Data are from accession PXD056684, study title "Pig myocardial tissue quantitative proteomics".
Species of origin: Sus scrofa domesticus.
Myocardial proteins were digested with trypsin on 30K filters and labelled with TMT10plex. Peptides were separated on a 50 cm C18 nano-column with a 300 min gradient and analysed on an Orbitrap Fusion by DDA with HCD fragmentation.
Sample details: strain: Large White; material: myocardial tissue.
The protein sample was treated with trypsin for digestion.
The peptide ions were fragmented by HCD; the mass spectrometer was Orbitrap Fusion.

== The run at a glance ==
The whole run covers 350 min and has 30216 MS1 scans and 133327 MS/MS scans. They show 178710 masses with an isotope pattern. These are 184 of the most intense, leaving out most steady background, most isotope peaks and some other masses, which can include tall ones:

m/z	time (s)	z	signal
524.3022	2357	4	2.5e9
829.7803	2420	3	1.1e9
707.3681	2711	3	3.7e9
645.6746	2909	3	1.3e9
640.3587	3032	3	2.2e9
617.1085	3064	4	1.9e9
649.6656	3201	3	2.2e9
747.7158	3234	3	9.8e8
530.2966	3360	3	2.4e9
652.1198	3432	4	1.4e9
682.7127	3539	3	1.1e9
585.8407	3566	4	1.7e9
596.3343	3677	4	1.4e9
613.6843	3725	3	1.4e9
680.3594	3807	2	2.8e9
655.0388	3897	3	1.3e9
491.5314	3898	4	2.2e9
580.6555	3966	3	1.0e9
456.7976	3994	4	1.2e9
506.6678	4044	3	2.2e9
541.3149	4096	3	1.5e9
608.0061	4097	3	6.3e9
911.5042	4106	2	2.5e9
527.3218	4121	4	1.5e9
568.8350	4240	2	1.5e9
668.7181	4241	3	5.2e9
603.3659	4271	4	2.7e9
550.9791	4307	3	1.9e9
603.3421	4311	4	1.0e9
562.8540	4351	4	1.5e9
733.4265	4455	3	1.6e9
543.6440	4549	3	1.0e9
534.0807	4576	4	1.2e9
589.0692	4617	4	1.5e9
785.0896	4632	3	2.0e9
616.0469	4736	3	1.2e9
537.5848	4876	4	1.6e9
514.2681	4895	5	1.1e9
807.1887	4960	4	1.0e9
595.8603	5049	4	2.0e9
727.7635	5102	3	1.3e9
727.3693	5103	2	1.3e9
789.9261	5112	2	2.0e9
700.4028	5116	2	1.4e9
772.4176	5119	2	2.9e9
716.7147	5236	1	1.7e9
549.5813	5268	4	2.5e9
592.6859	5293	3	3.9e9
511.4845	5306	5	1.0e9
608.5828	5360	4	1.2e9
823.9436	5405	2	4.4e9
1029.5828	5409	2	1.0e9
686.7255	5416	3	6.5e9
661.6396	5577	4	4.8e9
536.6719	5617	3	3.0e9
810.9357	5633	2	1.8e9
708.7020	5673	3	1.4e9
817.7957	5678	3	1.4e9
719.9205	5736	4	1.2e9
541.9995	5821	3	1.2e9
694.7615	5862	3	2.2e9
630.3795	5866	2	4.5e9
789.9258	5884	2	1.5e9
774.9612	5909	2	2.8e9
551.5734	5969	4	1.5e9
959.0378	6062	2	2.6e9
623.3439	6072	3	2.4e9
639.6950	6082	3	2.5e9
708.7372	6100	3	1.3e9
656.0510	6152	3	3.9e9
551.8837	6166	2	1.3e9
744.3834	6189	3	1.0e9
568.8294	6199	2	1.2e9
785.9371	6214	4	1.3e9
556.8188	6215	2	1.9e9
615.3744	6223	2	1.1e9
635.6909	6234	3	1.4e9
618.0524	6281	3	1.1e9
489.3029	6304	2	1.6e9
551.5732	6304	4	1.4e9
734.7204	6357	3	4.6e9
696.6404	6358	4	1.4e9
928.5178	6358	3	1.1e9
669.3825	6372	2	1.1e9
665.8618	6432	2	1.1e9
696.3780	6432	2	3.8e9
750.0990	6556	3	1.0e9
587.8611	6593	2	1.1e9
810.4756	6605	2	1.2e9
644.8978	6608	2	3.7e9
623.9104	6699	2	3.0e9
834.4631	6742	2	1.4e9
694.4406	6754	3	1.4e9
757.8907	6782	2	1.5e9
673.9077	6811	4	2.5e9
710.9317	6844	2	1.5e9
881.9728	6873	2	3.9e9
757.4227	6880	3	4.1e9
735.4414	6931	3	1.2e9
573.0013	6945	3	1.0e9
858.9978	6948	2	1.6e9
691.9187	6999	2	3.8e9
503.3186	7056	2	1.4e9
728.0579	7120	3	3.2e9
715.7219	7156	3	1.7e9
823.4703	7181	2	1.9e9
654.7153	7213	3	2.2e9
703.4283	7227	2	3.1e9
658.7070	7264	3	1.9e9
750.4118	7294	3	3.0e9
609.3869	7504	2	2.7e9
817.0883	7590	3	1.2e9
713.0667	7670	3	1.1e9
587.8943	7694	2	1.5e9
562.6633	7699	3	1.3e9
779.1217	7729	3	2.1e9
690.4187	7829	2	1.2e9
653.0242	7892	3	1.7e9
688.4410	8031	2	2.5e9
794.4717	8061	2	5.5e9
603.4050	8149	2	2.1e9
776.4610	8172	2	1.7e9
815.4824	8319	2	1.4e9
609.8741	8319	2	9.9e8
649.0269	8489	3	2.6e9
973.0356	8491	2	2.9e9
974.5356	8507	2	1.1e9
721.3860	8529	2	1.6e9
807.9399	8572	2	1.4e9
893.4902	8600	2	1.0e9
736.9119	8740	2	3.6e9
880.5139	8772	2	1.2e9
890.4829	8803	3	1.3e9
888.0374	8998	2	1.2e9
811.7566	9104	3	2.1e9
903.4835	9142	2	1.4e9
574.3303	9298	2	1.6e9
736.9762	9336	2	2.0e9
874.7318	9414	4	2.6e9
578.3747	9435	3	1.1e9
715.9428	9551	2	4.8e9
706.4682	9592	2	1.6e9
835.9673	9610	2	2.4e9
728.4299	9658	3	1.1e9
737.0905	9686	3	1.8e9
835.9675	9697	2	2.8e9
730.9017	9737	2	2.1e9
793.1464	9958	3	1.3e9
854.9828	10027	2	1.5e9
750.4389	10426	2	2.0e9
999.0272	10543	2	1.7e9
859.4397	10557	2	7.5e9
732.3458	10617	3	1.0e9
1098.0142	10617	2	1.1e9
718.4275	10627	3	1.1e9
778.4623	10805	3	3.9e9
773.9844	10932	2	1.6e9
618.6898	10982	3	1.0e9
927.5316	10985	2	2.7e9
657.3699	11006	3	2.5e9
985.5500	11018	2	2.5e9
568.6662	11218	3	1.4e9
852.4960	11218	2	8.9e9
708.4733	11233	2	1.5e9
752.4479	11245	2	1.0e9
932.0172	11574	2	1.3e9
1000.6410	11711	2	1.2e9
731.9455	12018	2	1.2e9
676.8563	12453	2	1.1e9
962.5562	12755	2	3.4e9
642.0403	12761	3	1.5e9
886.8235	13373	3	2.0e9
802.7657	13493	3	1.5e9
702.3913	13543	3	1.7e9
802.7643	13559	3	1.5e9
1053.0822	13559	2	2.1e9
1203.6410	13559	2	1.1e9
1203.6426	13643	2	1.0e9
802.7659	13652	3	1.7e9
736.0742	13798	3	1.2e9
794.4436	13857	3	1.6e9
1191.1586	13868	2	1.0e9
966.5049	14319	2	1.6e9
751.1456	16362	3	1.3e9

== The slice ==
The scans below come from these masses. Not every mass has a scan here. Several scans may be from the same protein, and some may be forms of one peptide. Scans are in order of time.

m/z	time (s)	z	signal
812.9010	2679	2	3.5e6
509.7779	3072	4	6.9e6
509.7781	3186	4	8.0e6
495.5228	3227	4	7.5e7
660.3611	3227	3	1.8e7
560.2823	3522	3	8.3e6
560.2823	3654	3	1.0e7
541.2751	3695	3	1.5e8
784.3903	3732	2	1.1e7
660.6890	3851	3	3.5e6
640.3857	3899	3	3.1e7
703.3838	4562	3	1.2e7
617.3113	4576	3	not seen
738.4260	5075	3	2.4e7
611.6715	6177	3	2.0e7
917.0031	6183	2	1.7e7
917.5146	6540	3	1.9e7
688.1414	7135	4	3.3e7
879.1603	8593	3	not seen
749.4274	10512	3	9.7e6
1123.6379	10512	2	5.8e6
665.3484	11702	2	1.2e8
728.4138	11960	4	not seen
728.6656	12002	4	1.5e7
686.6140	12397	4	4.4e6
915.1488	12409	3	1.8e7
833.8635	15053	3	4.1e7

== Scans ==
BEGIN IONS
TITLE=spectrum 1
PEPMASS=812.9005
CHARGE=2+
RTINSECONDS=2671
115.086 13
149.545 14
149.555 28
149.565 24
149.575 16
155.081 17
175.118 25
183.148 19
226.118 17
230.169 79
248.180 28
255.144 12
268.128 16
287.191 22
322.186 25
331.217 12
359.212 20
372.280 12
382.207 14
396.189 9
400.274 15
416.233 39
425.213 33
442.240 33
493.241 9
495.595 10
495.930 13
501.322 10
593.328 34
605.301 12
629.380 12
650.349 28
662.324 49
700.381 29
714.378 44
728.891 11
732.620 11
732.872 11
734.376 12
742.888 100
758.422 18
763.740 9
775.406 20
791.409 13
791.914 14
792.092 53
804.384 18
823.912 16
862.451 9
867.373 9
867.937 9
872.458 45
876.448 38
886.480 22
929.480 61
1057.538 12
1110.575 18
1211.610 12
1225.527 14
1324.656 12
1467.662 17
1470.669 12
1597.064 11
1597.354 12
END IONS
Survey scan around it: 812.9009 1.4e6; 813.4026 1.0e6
Matches:
1) (+229.16)-GISQEQM(+57.02)NEFR (doubtful, 15%)
2) (+229.16)-GISQE(+57.02)QMNEFR (doubtful, 10%)
3) (+229.16)-GISQEQMNE(+57.02)FR (doubtful, 10%)
Source protein: a variant or close relative of F-actin cross-linking protein (ACTN2, F1RHL9), if the peptide is right
Fragment assignments (top candidate): whole tag 230.169 | b6+ 872.458 | y1+ 175.118 | y2+ 322.186 | b1+ 287.191 | p-NH3++ 804.384 | b2+ 400.274 | y9+ 1225.527 | a2+ 372.280

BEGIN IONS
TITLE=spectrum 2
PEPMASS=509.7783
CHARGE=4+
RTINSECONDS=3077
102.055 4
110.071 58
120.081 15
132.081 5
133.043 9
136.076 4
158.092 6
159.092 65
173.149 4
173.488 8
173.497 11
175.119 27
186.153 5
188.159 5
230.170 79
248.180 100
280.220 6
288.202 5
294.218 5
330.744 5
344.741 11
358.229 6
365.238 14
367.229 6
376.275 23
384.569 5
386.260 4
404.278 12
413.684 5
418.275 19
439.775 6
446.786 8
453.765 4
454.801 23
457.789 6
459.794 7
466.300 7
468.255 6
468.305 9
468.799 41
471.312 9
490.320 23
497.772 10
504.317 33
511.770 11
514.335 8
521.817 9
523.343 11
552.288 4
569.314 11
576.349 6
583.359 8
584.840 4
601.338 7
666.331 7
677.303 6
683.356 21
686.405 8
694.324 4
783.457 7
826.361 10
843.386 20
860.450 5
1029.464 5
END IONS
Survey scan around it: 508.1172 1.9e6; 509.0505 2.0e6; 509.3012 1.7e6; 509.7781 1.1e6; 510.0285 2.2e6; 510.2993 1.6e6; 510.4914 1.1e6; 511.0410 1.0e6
Matches:
1) (+229.16)-K(+229.16)TFTAWC(+57.02)NSH(+57.02)LR (leaning, 75%)
Source protein: F-actin cross-linking protein (ACTN2, F1RHL9), if the peptide is right
Fragment assignments: whole tag 230.170 | W immonium 159.092 | H immonium 110.071 | b4++ 468.799 | b5++ 504.317 | y1+ 175.119 | y5+ 683.356 | y6+ 843.386 | b3++ 418.275 | F immonium 120.081 | y4+ 569.314 | b2++ 344.741 | y6-NH3+ 826.361 | C(cam) immonium 133.043 | y5-NH3+ 666.331 | b4-H2O++ 459.794 | y1-NH3+ 158.092 | y7+ 1029.464 | y2+ 288.202 | b1++ 294.218 | y6-NH3++ 413.684 | y4-NH3+ 552.288

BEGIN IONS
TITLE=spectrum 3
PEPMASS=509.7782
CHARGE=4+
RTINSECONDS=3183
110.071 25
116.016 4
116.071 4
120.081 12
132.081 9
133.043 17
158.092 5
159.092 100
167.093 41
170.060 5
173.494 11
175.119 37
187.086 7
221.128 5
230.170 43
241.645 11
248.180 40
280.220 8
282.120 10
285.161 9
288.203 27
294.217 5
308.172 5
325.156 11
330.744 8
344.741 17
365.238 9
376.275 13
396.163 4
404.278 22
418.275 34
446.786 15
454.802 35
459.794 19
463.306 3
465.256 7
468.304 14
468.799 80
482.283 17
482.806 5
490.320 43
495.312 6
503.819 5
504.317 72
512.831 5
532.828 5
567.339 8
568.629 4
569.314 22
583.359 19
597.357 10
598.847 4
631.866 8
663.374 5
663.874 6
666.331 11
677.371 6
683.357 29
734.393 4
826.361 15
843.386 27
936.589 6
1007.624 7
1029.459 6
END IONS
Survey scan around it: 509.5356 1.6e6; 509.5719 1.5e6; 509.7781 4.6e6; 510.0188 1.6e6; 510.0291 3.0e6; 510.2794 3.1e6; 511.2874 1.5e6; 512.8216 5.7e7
Matches:
1) (+229.16)-K(+229.16)TFTAWC(+57.02)NSH(+57.02)LR (fairly confident, 90%)
Source protein: F-actin cross-linking protein (ACTN2, F1RHL9)
Fragment assignments: W immonium 159.092 | b4++ 468.799 | b5++ 504.317 | whole tag 230.170 | y1+ 175.119 | b3++ 418.275 | y5+ 683.357 | y2+ 288.203 | y6+ 843.386 | H immonium 110.071 | y4+ 569.314 | b4-H2O++ 459.794 | b2++ 344.741 | y3+ 482.283 | C(cam) immonium 133.043 | y6-NH3+ 826.361 | F immonium 120.081 | y3++ 241.645 | y5-NH3+ 666.331 | b6++ 597.357 | internal-SH(+57.02) 282.120 | y4++ 285.161 | b5+ 1007.624 | y3-NH3+ 465.256 | b4+ 936.589 | y7+ 1029.459 | b5-H2O++ 495.312 | b7++ 677.371 | y1-NH3+ 158.092 | internal-H(+57.02)L 308.172 | b1++ 294.217 | internal-NSH(+57.02) 396.163 | b8++ 734.393

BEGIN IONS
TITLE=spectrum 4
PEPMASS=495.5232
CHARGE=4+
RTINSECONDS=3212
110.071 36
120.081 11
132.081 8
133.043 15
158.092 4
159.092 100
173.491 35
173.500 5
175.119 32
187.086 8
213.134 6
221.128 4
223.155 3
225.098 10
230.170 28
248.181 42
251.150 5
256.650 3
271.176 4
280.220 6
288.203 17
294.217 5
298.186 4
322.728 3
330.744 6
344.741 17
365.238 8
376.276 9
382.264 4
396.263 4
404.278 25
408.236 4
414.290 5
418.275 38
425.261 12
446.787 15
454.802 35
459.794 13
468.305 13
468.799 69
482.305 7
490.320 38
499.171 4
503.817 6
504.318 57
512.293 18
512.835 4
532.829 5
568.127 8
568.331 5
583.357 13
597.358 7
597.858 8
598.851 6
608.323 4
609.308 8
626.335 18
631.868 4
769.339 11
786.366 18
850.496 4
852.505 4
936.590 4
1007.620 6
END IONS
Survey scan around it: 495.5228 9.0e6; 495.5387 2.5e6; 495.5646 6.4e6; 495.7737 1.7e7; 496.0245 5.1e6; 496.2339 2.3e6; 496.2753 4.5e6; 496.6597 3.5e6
Relative to scan 3, the neutral mass is about 57.02 Da lighter. Recurring here: that scan's b3++, b4+, b4++, b5+, b5++, b6++, y1+ and y2+. Moved by the same mass, divided by the ion's charge: scan 3's y3+ to 425.261, y3++ to 213.134, y4+ to 512.293, y4++ to 256.650, y5+ to 626.335.
Matches:
1) (+229.16)-K(+229.16)TFTAWC(+57.02)NSHLR (confident, 99%)
Source protein: F-actin cross-linking protein (ACTN2, F1RHL9)
Fragment assignments: W immonium 159.092 | b4++ 468.799 | b5++ 504.318 | b3++ 418.275 | H immonium 110.071 | y1+ 175.119 | whole tag 230.170 | y5+ 626.335 | y6+ 786.366 | y4+ 512.293 | y2+ 288.203 | b2++ 344.741 | C(cam) immonium 133.043 | b4-H2O++ 459.794 | y3+ 425.261 | F immonium 120.081 | y6-NH3+ 769.339 | internal-SH 225.098 | b6++ iso1 597.858 | y5-NH3+ 609.308 | b6++ 597.358 | y3++ 213.134 | b5+ 1007.620 | internal-HL 251.150 | b1++ 294.217 | y1-NH3+ 158.092 | y3-NH3+ 408.236 | y2-NH3+ 271.176 | internal-C(+57.02)NSH 499.171 | y5-H2O+ 608.323 | b4+ 936.590 | internal-HL-CO 223.155 | y4++ 256.650

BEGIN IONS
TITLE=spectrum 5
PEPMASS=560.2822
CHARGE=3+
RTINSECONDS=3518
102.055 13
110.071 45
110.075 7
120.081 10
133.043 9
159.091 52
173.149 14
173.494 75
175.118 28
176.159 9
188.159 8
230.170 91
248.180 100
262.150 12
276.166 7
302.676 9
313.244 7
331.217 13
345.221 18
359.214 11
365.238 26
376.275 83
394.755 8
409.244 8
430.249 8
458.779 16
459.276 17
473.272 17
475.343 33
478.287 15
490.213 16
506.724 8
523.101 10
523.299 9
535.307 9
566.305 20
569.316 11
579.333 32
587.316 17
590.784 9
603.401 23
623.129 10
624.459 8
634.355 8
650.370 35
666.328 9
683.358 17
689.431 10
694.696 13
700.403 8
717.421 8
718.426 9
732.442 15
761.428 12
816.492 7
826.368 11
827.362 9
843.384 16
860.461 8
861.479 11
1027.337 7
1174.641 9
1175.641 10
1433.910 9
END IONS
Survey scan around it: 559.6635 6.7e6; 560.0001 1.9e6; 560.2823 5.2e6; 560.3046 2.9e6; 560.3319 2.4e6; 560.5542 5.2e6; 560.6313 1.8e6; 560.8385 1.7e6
Compared with scan 3, this peptide measures about 357.26 Da lighter. Shared peaks include scan 3's y1+, y4+, y5+ and y6+. Shifted by that mass: scan 3's b4+ to 579.333 (b3+ here), b5+ to 650.370 (b4+ here).
Matches:
1) (+229.16)-TFTAWC(+57.02)NSH(+57.02)LR (tentative, 60%)
Source protein: F-actin cross-linking protein (ACTN2, F1RHL9), if the peptide is right
Fragment assignments: whole tag 230.170 | W immonium 159.091 | H immonium 110.071 | b4+ 650.370 | b3+ 579.333 | y1+ 175.118 | y5+ 683.358 | y6+ 843.384 | b2+ 478.287 | b1+ 331.217 | y6-NH3+ 826.368 | y4+ 569.316 | F immonium 120.081 | y5-NH3+ 666.328 | C(cam) immonium 133.043 | y7-NH3++ 506.724

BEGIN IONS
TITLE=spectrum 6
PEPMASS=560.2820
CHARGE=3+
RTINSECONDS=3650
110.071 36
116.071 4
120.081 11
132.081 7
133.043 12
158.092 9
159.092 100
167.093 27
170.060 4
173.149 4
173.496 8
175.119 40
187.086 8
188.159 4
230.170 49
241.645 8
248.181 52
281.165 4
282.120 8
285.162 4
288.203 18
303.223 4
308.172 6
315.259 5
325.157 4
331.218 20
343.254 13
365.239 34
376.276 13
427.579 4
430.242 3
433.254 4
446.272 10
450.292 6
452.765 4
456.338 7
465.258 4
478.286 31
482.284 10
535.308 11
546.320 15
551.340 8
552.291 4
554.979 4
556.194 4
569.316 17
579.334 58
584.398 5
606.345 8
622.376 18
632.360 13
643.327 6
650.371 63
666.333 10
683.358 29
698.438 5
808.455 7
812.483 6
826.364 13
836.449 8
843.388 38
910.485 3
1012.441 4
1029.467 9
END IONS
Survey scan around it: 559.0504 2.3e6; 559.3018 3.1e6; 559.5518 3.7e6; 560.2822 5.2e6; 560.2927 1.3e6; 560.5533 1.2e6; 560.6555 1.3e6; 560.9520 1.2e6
Against scan 3, this peptide measures about 357.26 Da lighter. Shared peaks include that scan's y2+, y3+, y3++, y4+, y4++, y5+, y6+ and y7+. Shifted by that mass: that scan's b4+ to 579.334 (b3+ here), b5+ to 650.371 (b4+ here).
Matches:
1) (+229.16)-TFTAWC(+57.02)NSH(+57.02)LR (fairly confident, 90%)
Source protein: F-actin cross-linking protein (ACTN2, F1RHL9)
Fragment assignments: W immonium 159.092 | b4+ 650.371 | b3+ 579.334 | whole tag 230.170 | y1+ 175.119 | y6+ 843.388 | H immonium 110.071 | b2+ 478.286 | y5+ 683.358 | b1+ 331.218 | a4+ 622.376 | y2+ 288.203 | y4+ 569.316 | b4-H2O+ 632.360 | y6-NH3+ 826.364 | C(cam) immonium 133.043 | F immonium 120.081 | y3+ 482.284 | y5-NH3+ 666.333 | y7+ 1029.467 | y1-NH3+ 158.092 | y3++ 241.645 | a3+ 551.340 | b5+ 836.449 | internal-SH(+57.02) 282.120 | a5+ 808.455 | a2+ 450.292 | internal-H(+57.02)L 308.172 | y4++ 285.162 | y4-NH3+ 552.291 | internal-C(+57.02)NSH(+57.02) 556.194 | y3-NH3+ 465.258 | a1+ 303.223 | y7-NH3+ 1012.441

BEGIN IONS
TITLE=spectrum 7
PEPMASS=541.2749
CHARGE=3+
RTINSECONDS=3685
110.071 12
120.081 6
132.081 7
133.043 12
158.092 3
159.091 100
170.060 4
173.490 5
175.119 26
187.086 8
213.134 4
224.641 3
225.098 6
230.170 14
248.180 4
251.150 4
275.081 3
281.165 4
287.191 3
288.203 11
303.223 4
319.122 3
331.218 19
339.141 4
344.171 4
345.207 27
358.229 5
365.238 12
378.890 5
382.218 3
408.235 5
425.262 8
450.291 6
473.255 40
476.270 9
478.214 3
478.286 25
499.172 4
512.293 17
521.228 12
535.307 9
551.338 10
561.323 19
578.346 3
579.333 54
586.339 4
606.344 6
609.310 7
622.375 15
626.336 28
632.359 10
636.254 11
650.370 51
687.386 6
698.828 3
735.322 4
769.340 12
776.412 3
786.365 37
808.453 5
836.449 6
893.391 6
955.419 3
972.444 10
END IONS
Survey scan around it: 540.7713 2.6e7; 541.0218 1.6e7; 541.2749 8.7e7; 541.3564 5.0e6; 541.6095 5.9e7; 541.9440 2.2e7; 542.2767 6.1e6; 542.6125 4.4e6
Compared with scan 6, this peptide measures about 57.02 Da lighter. The peaks in common include scan 6's b1+, b2+, b3+, b4+, b5+, y1+ and y2+. Moved by the same mass, divided by the ion's charge: that scan's y3+ to 425.262, y3++ to 213.134, y4+ to 512.293, y5+ to 626.336, y6+ to 786.365.
Matches:
1) (+229.16)-TFTAWC(+57.02)NSHLR (confident, 99%)
Source protein: F-actin cross-linking protein (ACTN2, F1RHL9)
Fragment assignments: W immonium 159.091 | b3+ 579.333 | b4+ 650.370 | y6+ 786.365 | y5+ 626.336 | y1+ 175.119 | b2+ 478.286 | b1+ 331.218 | b3-H2O+ 561.323 | y4+ 512.293 | a4+ 622.375 | whole tag 230.170 | C(cam) immonium 133.043 | y6-NH3+ 769.340 | H immonium 110.071 | y2+ 288.203 | y7+ 972.444 | b4-H2O+ 632.359 | a3+ 551.338 | y3+ 425.262 | y5-NH3+ 609.310 | b5+ 836.449 | F immonium 120.081 | internal-SH 225.098 | a2+ 450.291 | y3-NH3+ 408.235 | a5+ 808.453 | internal-NSH 339.141 | internal-HL 251.150 | y3++ 213.134 | a1+ 303.223 | internal-C(+57.02)NSH 499.172 | y1-NH3+ 158.092 | y7-NH3++ 478.214 | internal-C(+57.02)N 275.081 | y7-NH3+ 955.419

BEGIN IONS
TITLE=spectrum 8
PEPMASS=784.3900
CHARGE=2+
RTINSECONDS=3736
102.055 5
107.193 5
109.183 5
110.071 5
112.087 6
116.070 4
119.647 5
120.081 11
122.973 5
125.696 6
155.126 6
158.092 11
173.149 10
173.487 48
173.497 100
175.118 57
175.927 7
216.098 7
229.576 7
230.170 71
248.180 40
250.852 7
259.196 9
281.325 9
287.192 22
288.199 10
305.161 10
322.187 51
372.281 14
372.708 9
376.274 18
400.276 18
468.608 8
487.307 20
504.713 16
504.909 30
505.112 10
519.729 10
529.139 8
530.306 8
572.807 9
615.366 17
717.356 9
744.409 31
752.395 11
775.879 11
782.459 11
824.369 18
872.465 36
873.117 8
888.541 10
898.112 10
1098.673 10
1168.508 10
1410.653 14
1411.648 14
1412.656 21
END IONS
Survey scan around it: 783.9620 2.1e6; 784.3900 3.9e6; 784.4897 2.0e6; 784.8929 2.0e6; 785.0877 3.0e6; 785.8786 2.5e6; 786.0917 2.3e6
Matches:
1) (+229.16)-GISQEQMNEFR (confident, 99%)
Source protein: a variant or close relative of F-actin cross-linking protein (ACTN2, F1RHL9)
Fragment assignments: whole tag 230.170 | y1+ 175.118 | y2+ 322.187 | b6+ 872.465 | b5+ 744.409 | b1+ 287.192 | b3+ 487.307 | y6+ 824.369 | b2+ 400.276 | b4+ 615.366 | a2+ 372.281 | y1-NH3+ 158.092 | F immonium 120.081 | p-NH3++ 775.879 | y2-NH3+ 305.161 | y9+ 1168.508 | a1+ 259.196 | R-NH3 immonium 112.087 | E immonium 102.055

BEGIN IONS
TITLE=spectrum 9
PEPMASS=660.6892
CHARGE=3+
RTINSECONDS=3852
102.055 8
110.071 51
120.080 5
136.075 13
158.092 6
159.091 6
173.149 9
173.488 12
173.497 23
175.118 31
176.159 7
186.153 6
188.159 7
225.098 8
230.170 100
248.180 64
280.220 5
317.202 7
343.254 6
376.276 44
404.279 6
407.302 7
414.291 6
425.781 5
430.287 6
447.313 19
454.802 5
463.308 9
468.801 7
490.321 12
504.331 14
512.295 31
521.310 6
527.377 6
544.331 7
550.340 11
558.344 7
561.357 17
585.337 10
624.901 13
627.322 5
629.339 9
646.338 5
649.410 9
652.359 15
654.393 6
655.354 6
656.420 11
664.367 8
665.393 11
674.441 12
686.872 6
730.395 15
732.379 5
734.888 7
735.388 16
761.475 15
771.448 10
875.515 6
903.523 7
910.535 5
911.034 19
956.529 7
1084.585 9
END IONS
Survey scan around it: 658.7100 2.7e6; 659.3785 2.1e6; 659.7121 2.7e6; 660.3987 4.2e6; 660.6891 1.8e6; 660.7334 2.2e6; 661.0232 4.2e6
Relative to scan 4, this peptide measures about 0.98 Da heavier. Shared peaks include scan 4's b4++, y1+ and y4+. Shifted by that mass: that scan's y5+ to 627.322.
Matches:
1) (+229.16)-K(+229.16)TFTAWC(+57.02)N(+0.98)SHLR (tentative, 55%)
Source protein: F-actin cross-linking protein (ACTN2, F1RHL9), if the peptide is right
Fragment assignments: whole tag 230.170 | H immonium 110.071 | y4+ 512.295 | y1+ 175.118 | b8++ 734.888 | b4++ 468.801 | W immonium 159.091 | y1-NH3+ 158.092 | F immonium 120.080 | y5+ 627.322

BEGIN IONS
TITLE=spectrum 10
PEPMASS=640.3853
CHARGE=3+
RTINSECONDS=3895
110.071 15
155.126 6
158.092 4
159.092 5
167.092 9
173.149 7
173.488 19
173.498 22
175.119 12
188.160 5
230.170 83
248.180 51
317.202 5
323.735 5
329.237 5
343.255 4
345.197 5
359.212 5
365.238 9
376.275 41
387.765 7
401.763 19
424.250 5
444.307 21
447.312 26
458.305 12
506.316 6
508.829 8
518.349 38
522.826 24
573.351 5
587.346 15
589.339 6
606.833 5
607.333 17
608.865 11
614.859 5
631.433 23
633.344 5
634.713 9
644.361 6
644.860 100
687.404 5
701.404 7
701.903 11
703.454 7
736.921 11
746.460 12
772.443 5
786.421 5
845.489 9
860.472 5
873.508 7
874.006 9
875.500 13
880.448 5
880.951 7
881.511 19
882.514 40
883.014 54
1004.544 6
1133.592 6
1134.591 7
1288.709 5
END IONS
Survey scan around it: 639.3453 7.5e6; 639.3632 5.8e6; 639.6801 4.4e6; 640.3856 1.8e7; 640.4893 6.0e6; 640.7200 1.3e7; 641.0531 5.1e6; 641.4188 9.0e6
Matches:
1) (+229.16)-SK(+229.16)QLEEDIAAK(+229.16) (confident, 99%)
Source protein: Tropomyosin alpha-4 chain (TPM1, A0A4X1TY88)
Fragment assignments: b7++ 644.860 | whole tag 230.170 | y1+ 376.275 | y3+ 518.349 | y2+ 447.312 | b5++ 522.826 | y4+ 631.433 | b3++ 401.763 | b6++ 587.346 | y6+ 875.500 | y5+ 746.460 | b4++ 458.305 | b8++ iso1 701.903 | b9++ 736.921 | p-NH3+++ 634.713 | b8++ 701.404 | y7+ 1004.544 | b7+ 1288.709 | b10++ 772.443 | b1+ 317.202

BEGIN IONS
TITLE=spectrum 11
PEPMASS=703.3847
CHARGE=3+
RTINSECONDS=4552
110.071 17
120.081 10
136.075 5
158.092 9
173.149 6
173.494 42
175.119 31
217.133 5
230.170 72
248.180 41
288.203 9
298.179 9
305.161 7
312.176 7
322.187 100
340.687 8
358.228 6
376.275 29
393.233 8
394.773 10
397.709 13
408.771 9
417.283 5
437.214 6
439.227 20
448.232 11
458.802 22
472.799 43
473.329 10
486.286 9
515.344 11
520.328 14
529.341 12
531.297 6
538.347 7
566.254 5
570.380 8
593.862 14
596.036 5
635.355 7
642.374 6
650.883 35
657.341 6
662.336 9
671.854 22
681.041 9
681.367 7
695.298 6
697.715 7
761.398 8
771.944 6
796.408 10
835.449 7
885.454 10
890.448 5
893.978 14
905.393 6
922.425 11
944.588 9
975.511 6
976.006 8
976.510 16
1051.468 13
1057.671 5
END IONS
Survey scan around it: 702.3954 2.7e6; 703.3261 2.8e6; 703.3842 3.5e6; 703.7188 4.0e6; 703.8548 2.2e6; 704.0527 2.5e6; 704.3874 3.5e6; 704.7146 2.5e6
Matches:
1) (+229.16)-K(+229.16)AGTQIENIEEDFR (confident, 99%)
Source protein: F-actin cross-linking protein (ACTN2, F1RHL9)
Fragment assignments: y2+ 322.187 | whole tag 230.170 | b5++ 472.799 | b8++ 650.883 | y1+ 175.119 | b7++ 593.862 | b12++ 893.978 | y8+ 1051.468 | b6++ 529.341 | y7+ 922.425 | F immonium 120.081 | b4++ 408.771 | y1-NH3+ 158.092 | b5+ 944.588 | y2-NH3+ 305.161 | b8-NH3++ 642.374 | y3+ 437.214 | y5+ 695.298 | b10++ 771.944 | y7-NH3+ 905.393 | y4+ 566.254 | b6+ 1057.671

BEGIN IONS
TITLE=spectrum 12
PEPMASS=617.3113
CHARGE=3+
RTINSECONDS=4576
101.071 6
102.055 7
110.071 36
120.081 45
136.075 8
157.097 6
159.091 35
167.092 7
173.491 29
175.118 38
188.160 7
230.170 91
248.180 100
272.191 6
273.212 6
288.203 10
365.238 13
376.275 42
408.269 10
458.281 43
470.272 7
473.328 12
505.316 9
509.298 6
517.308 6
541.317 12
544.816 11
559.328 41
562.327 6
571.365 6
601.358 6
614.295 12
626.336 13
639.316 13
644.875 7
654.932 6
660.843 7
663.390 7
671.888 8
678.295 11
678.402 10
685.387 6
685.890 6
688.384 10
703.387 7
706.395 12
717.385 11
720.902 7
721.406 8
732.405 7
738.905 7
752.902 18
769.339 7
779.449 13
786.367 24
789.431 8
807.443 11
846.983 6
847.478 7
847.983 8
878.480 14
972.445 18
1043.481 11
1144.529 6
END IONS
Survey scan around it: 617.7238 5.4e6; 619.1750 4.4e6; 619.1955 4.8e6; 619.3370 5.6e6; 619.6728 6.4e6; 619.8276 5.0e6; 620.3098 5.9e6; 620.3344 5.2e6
Compared with scan 4, the neutral mass is about 129.15 Da lighter. Recurring here: scan 4's y1+, y2+, y5+ and y6+. Shifted by that mass: that scan's b4+ to 807.443, b5+ to 878.480.
Matches:
1) (+229.16)-K(+100.02)TFTAWC(+57.02)NSHLR (fairly confident, 90%)
Source protein: F-actin cross-linking protein (ACTN2, F1RHL9)
Fragment assignments: whole tag 230.170 | F immonium 120.081 | b1+ 458.281 | b2+ 559.328 | y1+ 175.118 | H immonium 110.071 | W immonium 159.091 | y6+ 786.367 | y7+ 972.445 | b5+ 878.480 | y5+ 626.336 | a4+ 779.449 | b3+ 706.395 | b2-H2O+ 541.317 | b4+ 807.443 | y8+ 1043.481 | a3+ 678.402 | y2+ 288.203 | b3-H2O+ 688.384 | b4-H2O+ 789.431 | y6-NH3+ 769.339 | y9+ 1144.529

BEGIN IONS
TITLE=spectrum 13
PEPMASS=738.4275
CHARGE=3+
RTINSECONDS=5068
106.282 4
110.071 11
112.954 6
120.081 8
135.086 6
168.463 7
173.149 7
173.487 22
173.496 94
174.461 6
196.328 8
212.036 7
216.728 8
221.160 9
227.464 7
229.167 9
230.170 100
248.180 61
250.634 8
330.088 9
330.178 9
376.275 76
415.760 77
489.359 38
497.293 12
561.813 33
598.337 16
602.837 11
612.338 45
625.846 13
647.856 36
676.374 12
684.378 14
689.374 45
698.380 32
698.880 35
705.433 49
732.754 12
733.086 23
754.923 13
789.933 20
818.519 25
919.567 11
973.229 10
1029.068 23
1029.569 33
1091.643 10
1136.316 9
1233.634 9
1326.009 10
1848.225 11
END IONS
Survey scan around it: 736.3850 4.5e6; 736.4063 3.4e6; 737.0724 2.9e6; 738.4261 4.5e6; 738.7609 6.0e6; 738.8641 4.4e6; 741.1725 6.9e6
Matches:
1) (+229.16)-QK(+229.16)DYETATLSEIK(+229.16) (confident, 99%)
Source protein: a variant or close relative of F-actin cross-linking protein (ACTN2, F1RHL9)
Fragment assignments: whole tag 230.170 | b3++ 415.760 | y1+ 376.275 | y4+ 705.433 | b8-H2O++ 689.374 | b6++ 612.338 | y2+ 489.359 | b7++ 647.856 | b8++ iso1 698.880 | b5++ 561.813 | b8++ 698.380 | y5+ 818.519 | p-NH3+++ iso1 733.086 | b9++ 754.923 | b4++ 497.293 | p-NH3+++ 732.754 | y6+ 919.567 | y8+ 1091.643

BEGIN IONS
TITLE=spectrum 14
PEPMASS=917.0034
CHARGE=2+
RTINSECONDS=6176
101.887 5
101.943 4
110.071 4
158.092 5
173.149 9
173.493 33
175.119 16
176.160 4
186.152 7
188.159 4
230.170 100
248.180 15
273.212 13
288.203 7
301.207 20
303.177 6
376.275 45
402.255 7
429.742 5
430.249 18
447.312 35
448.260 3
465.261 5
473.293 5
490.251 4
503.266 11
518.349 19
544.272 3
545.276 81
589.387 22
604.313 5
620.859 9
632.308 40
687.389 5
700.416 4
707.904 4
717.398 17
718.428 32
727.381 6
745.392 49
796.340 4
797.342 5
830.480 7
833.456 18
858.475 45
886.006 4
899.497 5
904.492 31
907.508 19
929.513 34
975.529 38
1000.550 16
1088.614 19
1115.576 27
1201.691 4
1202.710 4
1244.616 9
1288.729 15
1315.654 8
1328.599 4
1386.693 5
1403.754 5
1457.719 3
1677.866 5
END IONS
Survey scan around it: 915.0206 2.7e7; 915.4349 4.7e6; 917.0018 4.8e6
Matches:
1) (+229.16)-AEDSLLAADEAAAK(+229.16) (confident, 99%)
Source protein: Tropomyosin alpha-4 chain (TPM1, A0A4X1TY88)
Fragment assignments: whole tag 230.170 | b3+ 545.276 | b5+ 745.392 | b6+ 858.475 | y1+ 376.275 | b4+ 632.308 | y8+ 975.529 | y2+ 447.312 | b7+ 929.513 | y5+ 718.428 | y7+ 904.492 | b9+ 1115.576 | y4+ 589.387 | b1+ 301.207 | y9+ 1088.614 | y3+ 518.349 | y6+ 833.456 | b2+ 430.249 | a5+ 717.398 | b8+ 1000.550 | y11+ 1288.729 | a1+ 273.212 | b10+ 1244.616 | b11+ 1315.654 | a6+ 830.480 | a2+ 402.255 | b5-H2O+ 727.381 | b12+ 1386.693 | y12+ 1403.754 | a4+ 604.313 | y10+ 1201.691 | y5-H2O+ 700.416 | b13+ 1457.719

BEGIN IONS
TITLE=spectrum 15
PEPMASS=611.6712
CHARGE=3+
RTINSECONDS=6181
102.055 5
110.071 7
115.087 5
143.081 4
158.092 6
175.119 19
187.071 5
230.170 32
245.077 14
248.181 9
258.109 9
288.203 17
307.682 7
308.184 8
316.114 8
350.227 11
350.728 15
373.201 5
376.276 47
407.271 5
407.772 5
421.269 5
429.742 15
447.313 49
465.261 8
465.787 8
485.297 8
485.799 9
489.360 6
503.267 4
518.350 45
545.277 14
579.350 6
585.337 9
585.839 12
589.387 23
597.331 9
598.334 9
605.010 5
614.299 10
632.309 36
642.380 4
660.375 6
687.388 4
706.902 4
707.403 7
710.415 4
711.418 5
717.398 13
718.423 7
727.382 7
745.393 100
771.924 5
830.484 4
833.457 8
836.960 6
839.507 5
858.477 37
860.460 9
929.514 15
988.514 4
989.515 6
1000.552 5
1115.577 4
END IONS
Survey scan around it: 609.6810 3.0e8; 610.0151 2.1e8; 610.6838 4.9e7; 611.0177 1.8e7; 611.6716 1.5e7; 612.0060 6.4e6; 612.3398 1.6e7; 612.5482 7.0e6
The same neutral mass as scan 14, in a different charge state and at about the same time. Recurring here: that scan's b8+, b9+, y1+, y2+, y3+, y4+, y5+ and y6+.
Matches:
1) (+229.16)-AEDSLLAADEAAAK(+229.16) (confident, 99%)
Source protein: Tropomyosin alpha-4 chain (TPM1, A0A4X1TY88)
Fragment assignments: b5+ 745.393 | y2+ 447.313 | y1+ 376.276 | y3+ 518.350 | b6+ 858.477 | b4+ 632.309 | whole tag 230.170 | y4+ 589.387 | b7+ 929.514 | b3+ 545.277 | internal-ED 245.077 | a5+ 717.398 | b4-H2O+ 614.299 | internal-AAD 258.109 | y6+ 833.457 | internal-ADE 316.114 | y5+ 718.423 | b5-H2O+ 727.382 | E immonium 102.055 | internal-AA-CO 115.087 | internal-AD 187.071 | b8+ 1000.552 | a6+ 830.484 | internal-AA 143.081 | b9+ 1115.577

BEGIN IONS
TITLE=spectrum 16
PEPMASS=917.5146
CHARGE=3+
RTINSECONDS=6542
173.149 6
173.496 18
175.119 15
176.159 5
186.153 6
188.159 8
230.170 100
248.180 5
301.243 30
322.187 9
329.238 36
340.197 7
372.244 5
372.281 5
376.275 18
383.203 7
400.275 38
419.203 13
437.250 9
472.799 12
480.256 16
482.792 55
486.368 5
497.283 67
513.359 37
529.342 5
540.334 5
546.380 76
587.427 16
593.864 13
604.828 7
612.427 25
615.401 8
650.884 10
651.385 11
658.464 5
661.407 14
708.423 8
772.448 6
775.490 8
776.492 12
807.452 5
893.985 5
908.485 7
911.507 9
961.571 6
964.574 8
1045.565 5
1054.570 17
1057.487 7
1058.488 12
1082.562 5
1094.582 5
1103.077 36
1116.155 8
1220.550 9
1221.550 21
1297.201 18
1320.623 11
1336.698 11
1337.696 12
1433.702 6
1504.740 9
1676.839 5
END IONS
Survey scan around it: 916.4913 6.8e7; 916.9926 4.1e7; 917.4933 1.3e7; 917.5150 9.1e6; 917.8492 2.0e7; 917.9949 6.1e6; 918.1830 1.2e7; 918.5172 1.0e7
Against scan 11, the neutral mass is about 642.39 Da heavier. Shared peaks include that scan's b5++, b6++, b7++, b8++ and b12++. Moved by the same mass: that scan's y2+ to 964.574 (y6+ here), y5+ to 1337.696 (y9+ here).
Matches:
1) (+229.16)-K(+229.16)AGTQIENIEEDFRDGLK(+229.16) (confident, 99%)
Source protein: F-actin cross-linking protein (ACTN2, F1RHL9) (or a close relative)
Fragment assignments: whole tag 230.170 | y3+ 546.380 | y6++ 482.792 | b15++ 1103.077 | y1+ 376.275 | b1+ 587.427 | y4+ 661.407 | b7++ 593.864 | internal-DFR 419.203 | y9+ 1337.696 | b5++ 472.799 | b8++ iso1 651.385 | b8++ 650.884 | p-H2O+++ 911.507 | y6+ 964.574 | y8++ 604.828 | b14++ 1045.565 | y17++ 1082.562 | b2+ 658.464 | b6++ 529.342 | b12++ 893.985 | y12-NH3+ 1676.839
Probably mixed in: (+229.16)-VALVYGQMNEPPGAR (2+, m/z 915.99): y1+ 175.119 | b2+ 400.275 | y5+ 497.283 | b3+ 513.359 | b4+ 612.427 | b5+ 775.490

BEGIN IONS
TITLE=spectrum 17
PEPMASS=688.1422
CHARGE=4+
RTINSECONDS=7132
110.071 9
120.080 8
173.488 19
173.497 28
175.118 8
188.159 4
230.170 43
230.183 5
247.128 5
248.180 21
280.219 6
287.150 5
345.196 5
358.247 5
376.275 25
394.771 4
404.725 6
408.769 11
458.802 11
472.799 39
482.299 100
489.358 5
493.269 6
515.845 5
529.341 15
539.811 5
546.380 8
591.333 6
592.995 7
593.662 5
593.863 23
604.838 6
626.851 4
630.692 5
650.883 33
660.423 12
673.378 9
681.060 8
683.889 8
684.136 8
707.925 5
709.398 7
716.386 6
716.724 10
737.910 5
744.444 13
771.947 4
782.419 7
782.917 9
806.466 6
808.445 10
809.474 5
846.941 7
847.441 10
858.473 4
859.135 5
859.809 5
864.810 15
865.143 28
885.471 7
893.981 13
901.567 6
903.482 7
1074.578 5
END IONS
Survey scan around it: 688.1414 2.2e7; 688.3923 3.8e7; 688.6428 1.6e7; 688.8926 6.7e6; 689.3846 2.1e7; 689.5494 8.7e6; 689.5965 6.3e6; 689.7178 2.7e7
Compared with scan 11, the neutral mass is about 641.41 Da heavier. The peaks in common include that scan's b4++, b5++, b6++, b7++, b8++, b10++ and b12++.
Matches:
1) (+229.16)-K(+229.16)AGTQIENIEEDFRNGLK(+229.16) (confident, 99%)
Source protein: F-actin cross-linking protein (ACTN2, F1RHL9)
Fragment assignments: y6++ 482.299 | whole tag 230.170 | b5++ 472.799 | b8++ 650.883 | y1+ 376.275 | b7++ 593.863 | b6++ 529.341 | b12++ 893.981 | y4+ 660.423 | b4++ 408.769 | y12++ iso1 847.441 | y11++ iso1 782.917 | y3+ 546.380 | p-NH3++++ iso1 684.136 | F immonium 120.080 | p-NH3++++ 683.889 | b12-NH3++ 885.471 | y11++ 782.419 | y12++ 846.941 | y13++ 903.482 | y10-H2O++ 716.386 | b3++ 358.247 | y7++ 539.811 | y2+ 489.358 | b10++ 771.947

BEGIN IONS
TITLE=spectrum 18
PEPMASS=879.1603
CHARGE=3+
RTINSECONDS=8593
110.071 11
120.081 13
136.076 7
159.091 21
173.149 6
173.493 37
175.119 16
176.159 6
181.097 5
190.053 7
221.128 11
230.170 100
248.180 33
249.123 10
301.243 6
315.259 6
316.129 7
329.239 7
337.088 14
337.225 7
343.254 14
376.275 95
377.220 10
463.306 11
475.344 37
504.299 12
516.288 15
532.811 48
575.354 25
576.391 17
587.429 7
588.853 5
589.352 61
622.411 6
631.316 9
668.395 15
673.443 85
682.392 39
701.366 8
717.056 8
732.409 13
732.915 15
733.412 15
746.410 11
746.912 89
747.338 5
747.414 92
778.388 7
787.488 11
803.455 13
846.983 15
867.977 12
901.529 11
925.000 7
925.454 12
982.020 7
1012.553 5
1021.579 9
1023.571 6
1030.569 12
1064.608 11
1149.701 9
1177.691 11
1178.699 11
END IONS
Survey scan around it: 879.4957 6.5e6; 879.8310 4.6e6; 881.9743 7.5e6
Matches:
1) (+229.16)-K(+229.16)GFSEGLWEIENNPTVK(+229.16) (confident, 99%)
Source protein: Hepatoma-derived growth factor (HDGF, A0A0B8RSU5)
Fragment assignments: whole tag 230.170 | y1+ 376.275 | b9++ iso1 747.414 | b9++ 746.912 | y4+ 673.443 | b7++ 589.352 | b6++ 532.811 | b8++ 682.392 | y2+ 475.344 | W immonium 159.091 | y3+ 576.391 | b10++ 803.455 | F immonium 120.081 | y7+ 1030.569 | b5++ 504.299 | b11++ 867.977 | y6+ 901.529 | b6+ 1064.608 | y5+ 787.488 | b7+ iso1 1178.699 | b7+ 1177.691 | a7+ 1149.701 | b12++ 925.000 | y4++ 337.225 | internal-WE 316.129 | b13++ 982.020 | b1+ 587.429 | y7-H2O+ 1012.553

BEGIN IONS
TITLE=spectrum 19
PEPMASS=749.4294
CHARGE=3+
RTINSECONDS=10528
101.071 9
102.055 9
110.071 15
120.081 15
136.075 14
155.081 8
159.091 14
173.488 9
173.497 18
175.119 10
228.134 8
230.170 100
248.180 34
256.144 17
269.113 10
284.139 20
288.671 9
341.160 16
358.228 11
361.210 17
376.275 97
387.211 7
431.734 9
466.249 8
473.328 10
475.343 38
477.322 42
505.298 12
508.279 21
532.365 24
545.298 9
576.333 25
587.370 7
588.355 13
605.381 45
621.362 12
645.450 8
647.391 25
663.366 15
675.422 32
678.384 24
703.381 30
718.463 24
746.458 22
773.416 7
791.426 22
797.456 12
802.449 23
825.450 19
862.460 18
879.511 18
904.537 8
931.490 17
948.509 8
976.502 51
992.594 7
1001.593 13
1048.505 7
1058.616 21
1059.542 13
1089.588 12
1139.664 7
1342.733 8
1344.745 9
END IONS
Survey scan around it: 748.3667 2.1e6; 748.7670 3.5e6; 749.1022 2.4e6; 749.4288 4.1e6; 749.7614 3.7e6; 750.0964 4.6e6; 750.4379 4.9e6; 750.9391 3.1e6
Matches:
1) (+229.16)-QFASQANIVGPWIQTK(+229.16) (confident, 99%)
Source protein: a variant or close relative of F-actin cross-linking protein (ACTN2, F1RHL9)
Fragment assignments: whole tag 230.170 | y1+ 376.275 | b7+ 976.502 | y3+ 605.381 | y2+ 477.322 | b3+ 576.333 | y4+ 718.463 | b5+ 791.426 | y7+ 1058.616 | internal-PW 284.139 | b6+ 862.460 | internal-PW-CO 256.144 | internal-GPW 341.160 | b4+ 663.366 | F immonium 120.081 | W immonium 159.091 | y3-NH3+ 588.355 | y6+ 1001.593 | b2+ 505.298 | b8+ 1089.588 | b1+ 358.228 | Q immonium 101.071 | b11+ 1342.733 | a7+ 948.509 | internal-NI 228.134 | internal-GP 155.081 | y5+ 904.537 | b5-H2O+ 773.416 | y3-H2O+ 587.370 | y8-H2O+ 1139.664

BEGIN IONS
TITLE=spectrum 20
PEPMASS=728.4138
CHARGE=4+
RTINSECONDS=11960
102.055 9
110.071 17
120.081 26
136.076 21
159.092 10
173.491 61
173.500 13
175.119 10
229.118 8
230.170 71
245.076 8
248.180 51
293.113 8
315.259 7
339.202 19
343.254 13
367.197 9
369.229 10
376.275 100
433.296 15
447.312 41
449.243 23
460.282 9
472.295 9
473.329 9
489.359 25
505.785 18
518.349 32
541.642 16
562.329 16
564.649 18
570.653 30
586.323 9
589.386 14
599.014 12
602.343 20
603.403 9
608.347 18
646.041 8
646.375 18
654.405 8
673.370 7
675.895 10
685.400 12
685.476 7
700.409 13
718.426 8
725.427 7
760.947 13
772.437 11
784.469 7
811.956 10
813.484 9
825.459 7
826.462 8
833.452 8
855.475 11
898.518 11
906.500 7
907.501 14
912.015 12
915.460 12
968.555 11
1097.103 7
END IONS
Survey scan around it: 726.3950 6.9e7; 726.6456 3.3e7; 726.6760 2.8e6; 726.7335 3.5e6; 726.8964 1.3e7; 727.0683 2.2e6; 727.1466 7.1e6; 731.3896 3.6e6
Against scan 14, the neutral mass is about 1077.63 Da heavier. The peaks in common include that scan's y1+, y2+, y3+, y4+, y5+ and y6+.
Matches:
1) (+229.16)-VLEELHK(+229.16)AEDSLLAADEAAAK(+229.16) (confident, 98%)
Source protein: Tropomyosin alpha-4 chain (TPM1, A0A4X1TY88)
Fragment assignments: y1+ 376.275 | whole tag 230.170 | y2+ 447.312 | y3+ 518.349 | b11+++ 570.653 | b12+++ 608.347 | H immonium 110.071 | b10+++ 541.642 | y4+ 589.386 | b4+ 700.409 | b12++ 912.015 | b11++ 855.475 | b13++ 968.555 | b10++ 811.956 | b8+++ 460.282 | b5+ 813.484 | E immonium 102.055 | b7++ 654.405 | y6+ 833.452 | b13+++ 646.041 | y5+ 718.426 | internal-K(+229.16)AED 673.370 | b16++ 1097.103

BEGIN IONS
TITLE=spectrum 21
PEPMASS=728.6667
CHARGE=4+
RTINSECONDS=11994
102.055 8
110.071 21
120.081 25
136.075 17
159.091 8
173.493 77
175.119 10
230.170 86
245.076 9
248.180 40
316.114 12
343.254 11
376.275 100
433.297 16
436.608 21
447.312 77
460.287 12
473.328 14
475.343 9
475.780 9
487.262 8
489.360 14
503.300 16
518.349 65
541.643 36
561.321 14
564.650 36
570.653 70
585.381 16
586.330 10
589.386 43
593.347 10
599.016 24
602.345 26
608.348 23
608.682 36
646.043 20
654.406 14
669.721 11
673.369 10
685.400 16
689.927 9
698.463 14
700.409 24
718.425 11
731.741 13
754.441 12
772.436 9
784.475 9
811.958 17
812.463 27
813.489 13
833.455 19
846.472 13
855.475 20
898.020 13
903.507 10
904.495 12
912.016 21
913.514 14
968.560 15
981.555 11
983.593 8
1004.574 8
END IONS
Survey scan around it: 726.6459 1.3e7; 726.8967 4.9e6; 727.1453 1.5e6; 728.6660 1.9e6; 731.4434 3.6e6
Matches:
1) (+229.16)-VLEELHK(+229.16)AEDSLLAADEAAAK(+229.16) as its M+1 isotope (confident, 99%)
Source protein: Tropomyosin alpha-4 chain (TPM1, A0A4X1TY88)
Fragment assignments: y1+ 376.275 | whole tag 230.170 | y2+ 447.312 | b11+++ 570.653 | y3+ 518.349 | y4+ 589.386 | b12+++ iso1 608.682 | b10+++ 541.643 | b10++ iso1 812.463 | b4+ 700.409 | b12+++ 608.348 | H immonium 110.071 | b7+++ 436.608 | b12++ 912.016 | b13+++ 646.043 | b11++ 855.475 | y6+ 833.455 | b10++ 811.958 | b9+++ 503.300 | b13++ 968.560 | b7++ 654.406 | b5+ 813.489 | b16+++ 731.741 | b11-H2O++ 846.472 | b8+++ 460.287 | b9++ 754.441 | y7+ 904.495 | internal-AED 316.114 | y5+ 718.425 | b14+++ 669.721 | b12-NH3++ 903.507 | internal-K(+229.16)AED 673.369 | b8++ 689.927 | internal-ED 245.076 | b6++ 475.780 | E immonium 102.055

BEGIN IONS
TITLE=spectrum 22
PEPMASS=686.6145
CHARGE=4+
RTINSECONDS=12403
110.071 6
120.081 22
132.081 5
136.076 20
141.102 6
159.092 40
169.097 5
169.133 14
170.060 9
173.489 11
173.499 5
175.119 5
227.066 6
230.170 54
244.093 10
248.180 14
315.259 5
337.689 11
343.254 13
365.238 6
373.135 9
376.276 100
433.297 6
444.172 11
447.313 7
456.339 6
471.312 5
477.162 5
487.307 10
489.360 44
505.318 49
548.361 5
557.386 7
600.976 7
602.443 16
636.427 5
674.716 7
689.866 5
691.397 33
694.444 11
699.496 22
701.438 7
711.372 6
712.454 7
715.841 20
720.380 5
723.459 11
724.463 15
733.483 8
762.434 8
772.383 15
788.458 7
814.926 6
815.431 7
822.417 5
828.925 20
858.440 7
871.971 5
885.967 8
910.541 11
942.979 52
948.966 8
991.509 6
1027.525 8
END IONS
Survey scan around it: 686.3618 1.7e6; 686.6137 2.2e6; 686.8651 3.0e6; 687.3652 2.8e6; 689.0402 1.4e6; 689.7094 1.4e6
Matches:
1) (+229.16)-IQEEEWDRDLLLDPAWEK(+229.16) (confident, 99%)
Source protein: F-actin cross-linking protein (ACTN2, F1RHL9)
Fragment assignments: y1+ 376.276 | whole tag 230.170 | b13++ 942.979 | y2+ 505.318 | W immonium 159.092 | y3+ 691.397 | b9++ 715.841 | b11++ 828.925 | b10++ 772.383 | b1+ 343.254 | y3-NH3++ 337.689 | y2-H2O+ 487.307 | y4+ 762.434 | b5+ 858.440 | internal-PA-CO 141.102 | b14++ 991.509 | a1+ 315.259 | internal-PA 169.097 | b2+ 471.312

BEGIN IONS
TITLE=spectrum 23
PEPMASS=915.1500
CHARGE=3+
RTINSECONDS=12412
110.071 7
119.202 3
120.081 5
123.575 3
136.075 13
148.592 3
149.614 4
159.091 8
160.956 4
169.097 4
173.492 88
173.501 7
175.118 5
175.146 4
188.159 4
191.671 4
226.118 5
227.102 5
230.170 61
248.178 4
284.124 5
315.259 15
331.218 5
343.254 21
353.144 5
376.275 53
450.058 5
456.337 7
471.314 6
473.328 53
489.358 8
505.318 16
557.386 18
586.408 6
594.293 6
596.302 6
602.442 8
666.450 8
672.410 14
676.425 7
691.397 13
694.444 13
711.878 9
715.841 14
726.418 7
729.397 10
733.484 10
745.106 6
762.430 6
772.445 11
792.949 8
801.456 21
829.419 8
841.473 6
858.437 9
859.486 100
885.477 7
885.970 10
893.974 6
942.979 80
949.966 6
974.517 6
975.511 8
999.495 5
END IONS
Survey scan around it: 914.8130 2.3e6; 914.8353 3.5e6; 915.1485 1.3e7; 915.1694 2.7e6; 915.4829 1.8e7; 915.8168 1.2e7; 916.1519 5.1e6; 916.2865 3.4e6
Same neutral mass as scan 22, at another charge and at about the same time. The peaks in common include scan 22's b2+, b5+, b9++, b13++, y1+, y2+, y3+ and y4+.
Matches:
1) (+229.16)-IQEEEWDRDLLLDPAWEK(+229.16) (confident, 99%)
Source protein: F-actin cross-linking protein (ACTN2, F1RHL9)
Fragment assignments: y5+ 859.486 | b13++ 942.979 | whole tag 230.170 | y1+ 376.275 | b1+ 343.254 | y2+ 505.318 | a1+ 315.259 | b9++ 715.841 | y3+ 691.397 | b4+ 729.397 | b5+ 858.437 | W immonium 159.091 | y11++ 792.949 | b2+ 471.314 | y4+ 762.430 | y5-H2O+ 841.473 | y6+ 974.517 | internal-DPA 284.124 | internal-PA 169.097

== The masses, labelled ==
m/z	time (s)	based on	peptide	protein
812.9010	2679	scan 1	(+229.16)-GISQEQM(+57.02)NEFR (only a guess)	a variant or close relative of ACTN2, if the peptide is right
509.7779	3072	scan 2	(+229.16)-K(+229.16)TFTAWC(+57.02)NSH(+57.02)LR (uncertain)	ACTN2, if the peptide is right
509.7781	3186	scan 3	(+229.16)-K(+229.16)TFTAWC(+57.02)NSH(+57.02)LR	ACTN2
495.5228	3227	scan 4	(+229.16)-K(+229.16)TFTAWC(+57.02)NSHLR	ACTN2
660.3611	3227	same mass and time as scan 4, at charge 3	(+229.16)-K(+229.16)TFTAWC(+57.02)NSHLR	ACTN2
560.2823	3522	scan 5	(+229.16)-TFTAWC(+57.02)NSH(+57.02)LR (uncertain)	ACTN2, if the peptide is right
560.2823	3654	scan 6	(+229.16)-TFTAWC(+57.02)NSH(+57.02)LR	ACTN2
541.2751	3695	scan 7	(+229.16)-TFTAWC(+57.02)NSHLR	ACTN2
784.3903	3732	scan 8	(+229.16)-GISQEQMNEFR	a variant or close relative of ACTN2
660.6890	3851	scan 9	(+229.16)-K(+229.16)TFTAWC(+57.02)N(+0.98)SHLR (uncertain)	ACTN2, if the peptide is right
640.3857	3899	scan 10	(+229.16)-SK(+229.16)QLEEDIAAK(+229.16)	TPM1
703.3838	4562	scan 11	(+229.16)-K(+229.16)AGTQIENIEEDFR	ACTN2
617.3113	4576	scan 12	(+229.16)-K(+100.02)TFTAWC(+57.02)NSHLR	ACTN2
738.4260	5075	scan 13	(+229.16)-QK(+229.16)DYETATLSEIK(+229.16)	a variant or close relative of ACTN2
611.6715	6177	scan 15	(+229.16)-AEDSLLAADEAAAK(+229.16)	TPM1
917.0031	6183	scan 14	(+229.16)-AEDSLLAADEAAAK(+229.16)	TPM1
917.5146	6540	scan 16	(+229.16)-K(+229.16)AGTQIENIEEDFRDGLK(+229.16)	ACTN2 (or a close relative)
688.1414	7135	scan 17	(+229.16)-K(+229.16)AGTQIENIEEDFRNGLK(+229.16)	ACTN2
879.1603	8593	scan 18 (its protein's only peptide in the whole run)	(+229.16)-K(+229.16)GFSEGLWEIENNPTVK(+229.16)	HDGF (rests on one peptide)
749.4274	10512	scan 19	(+229.16)-QFASQANIVGPWIQTK(+229.16)	a variant or close relative of ACTN2
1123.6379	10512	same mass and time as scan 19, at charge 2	(+229.16)-QFASQANIVGPWIQTK(+229.16)	a variant or close relative of ACTN2
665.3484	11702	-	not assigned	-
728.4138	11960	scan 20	(+229.16)-VLEELHK(+229.16)AEDSLLAADEAAAK(+229.16)	TPM1
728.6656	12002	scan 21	(+229.16)-VLEELHK(+229.16)AEDSLLAADEAAAK(+229.16) as its M+1 isotope	TPM1
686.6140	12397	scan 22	(+229.16)-IQEEEWDRDLLLDPAWEK(+229.16)	ACTN2
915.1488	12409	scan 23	(+229.16)-IQEEEWDRDLLLDPAWEK(+229.16)	ACTN2
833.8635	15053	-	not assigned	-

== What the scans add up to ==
- Scans 3, 4, 6, 7, 8, 11, 12, 13, 16, 17, 19, 22 and 23: 9 peptides of F-actin cross-linking protein (ACTN2, F1RHL9) or of its close relatives. Scans 1, 2, 5 and 9 may belong here too.
- Scans 10, 14, 15, 20 and 21: 3 peptides of Tropomyosin alpha-4 chain (TPM1, A0A4X1TY88). These scans cover residues 36-46 and 60-80 of its 389 residues.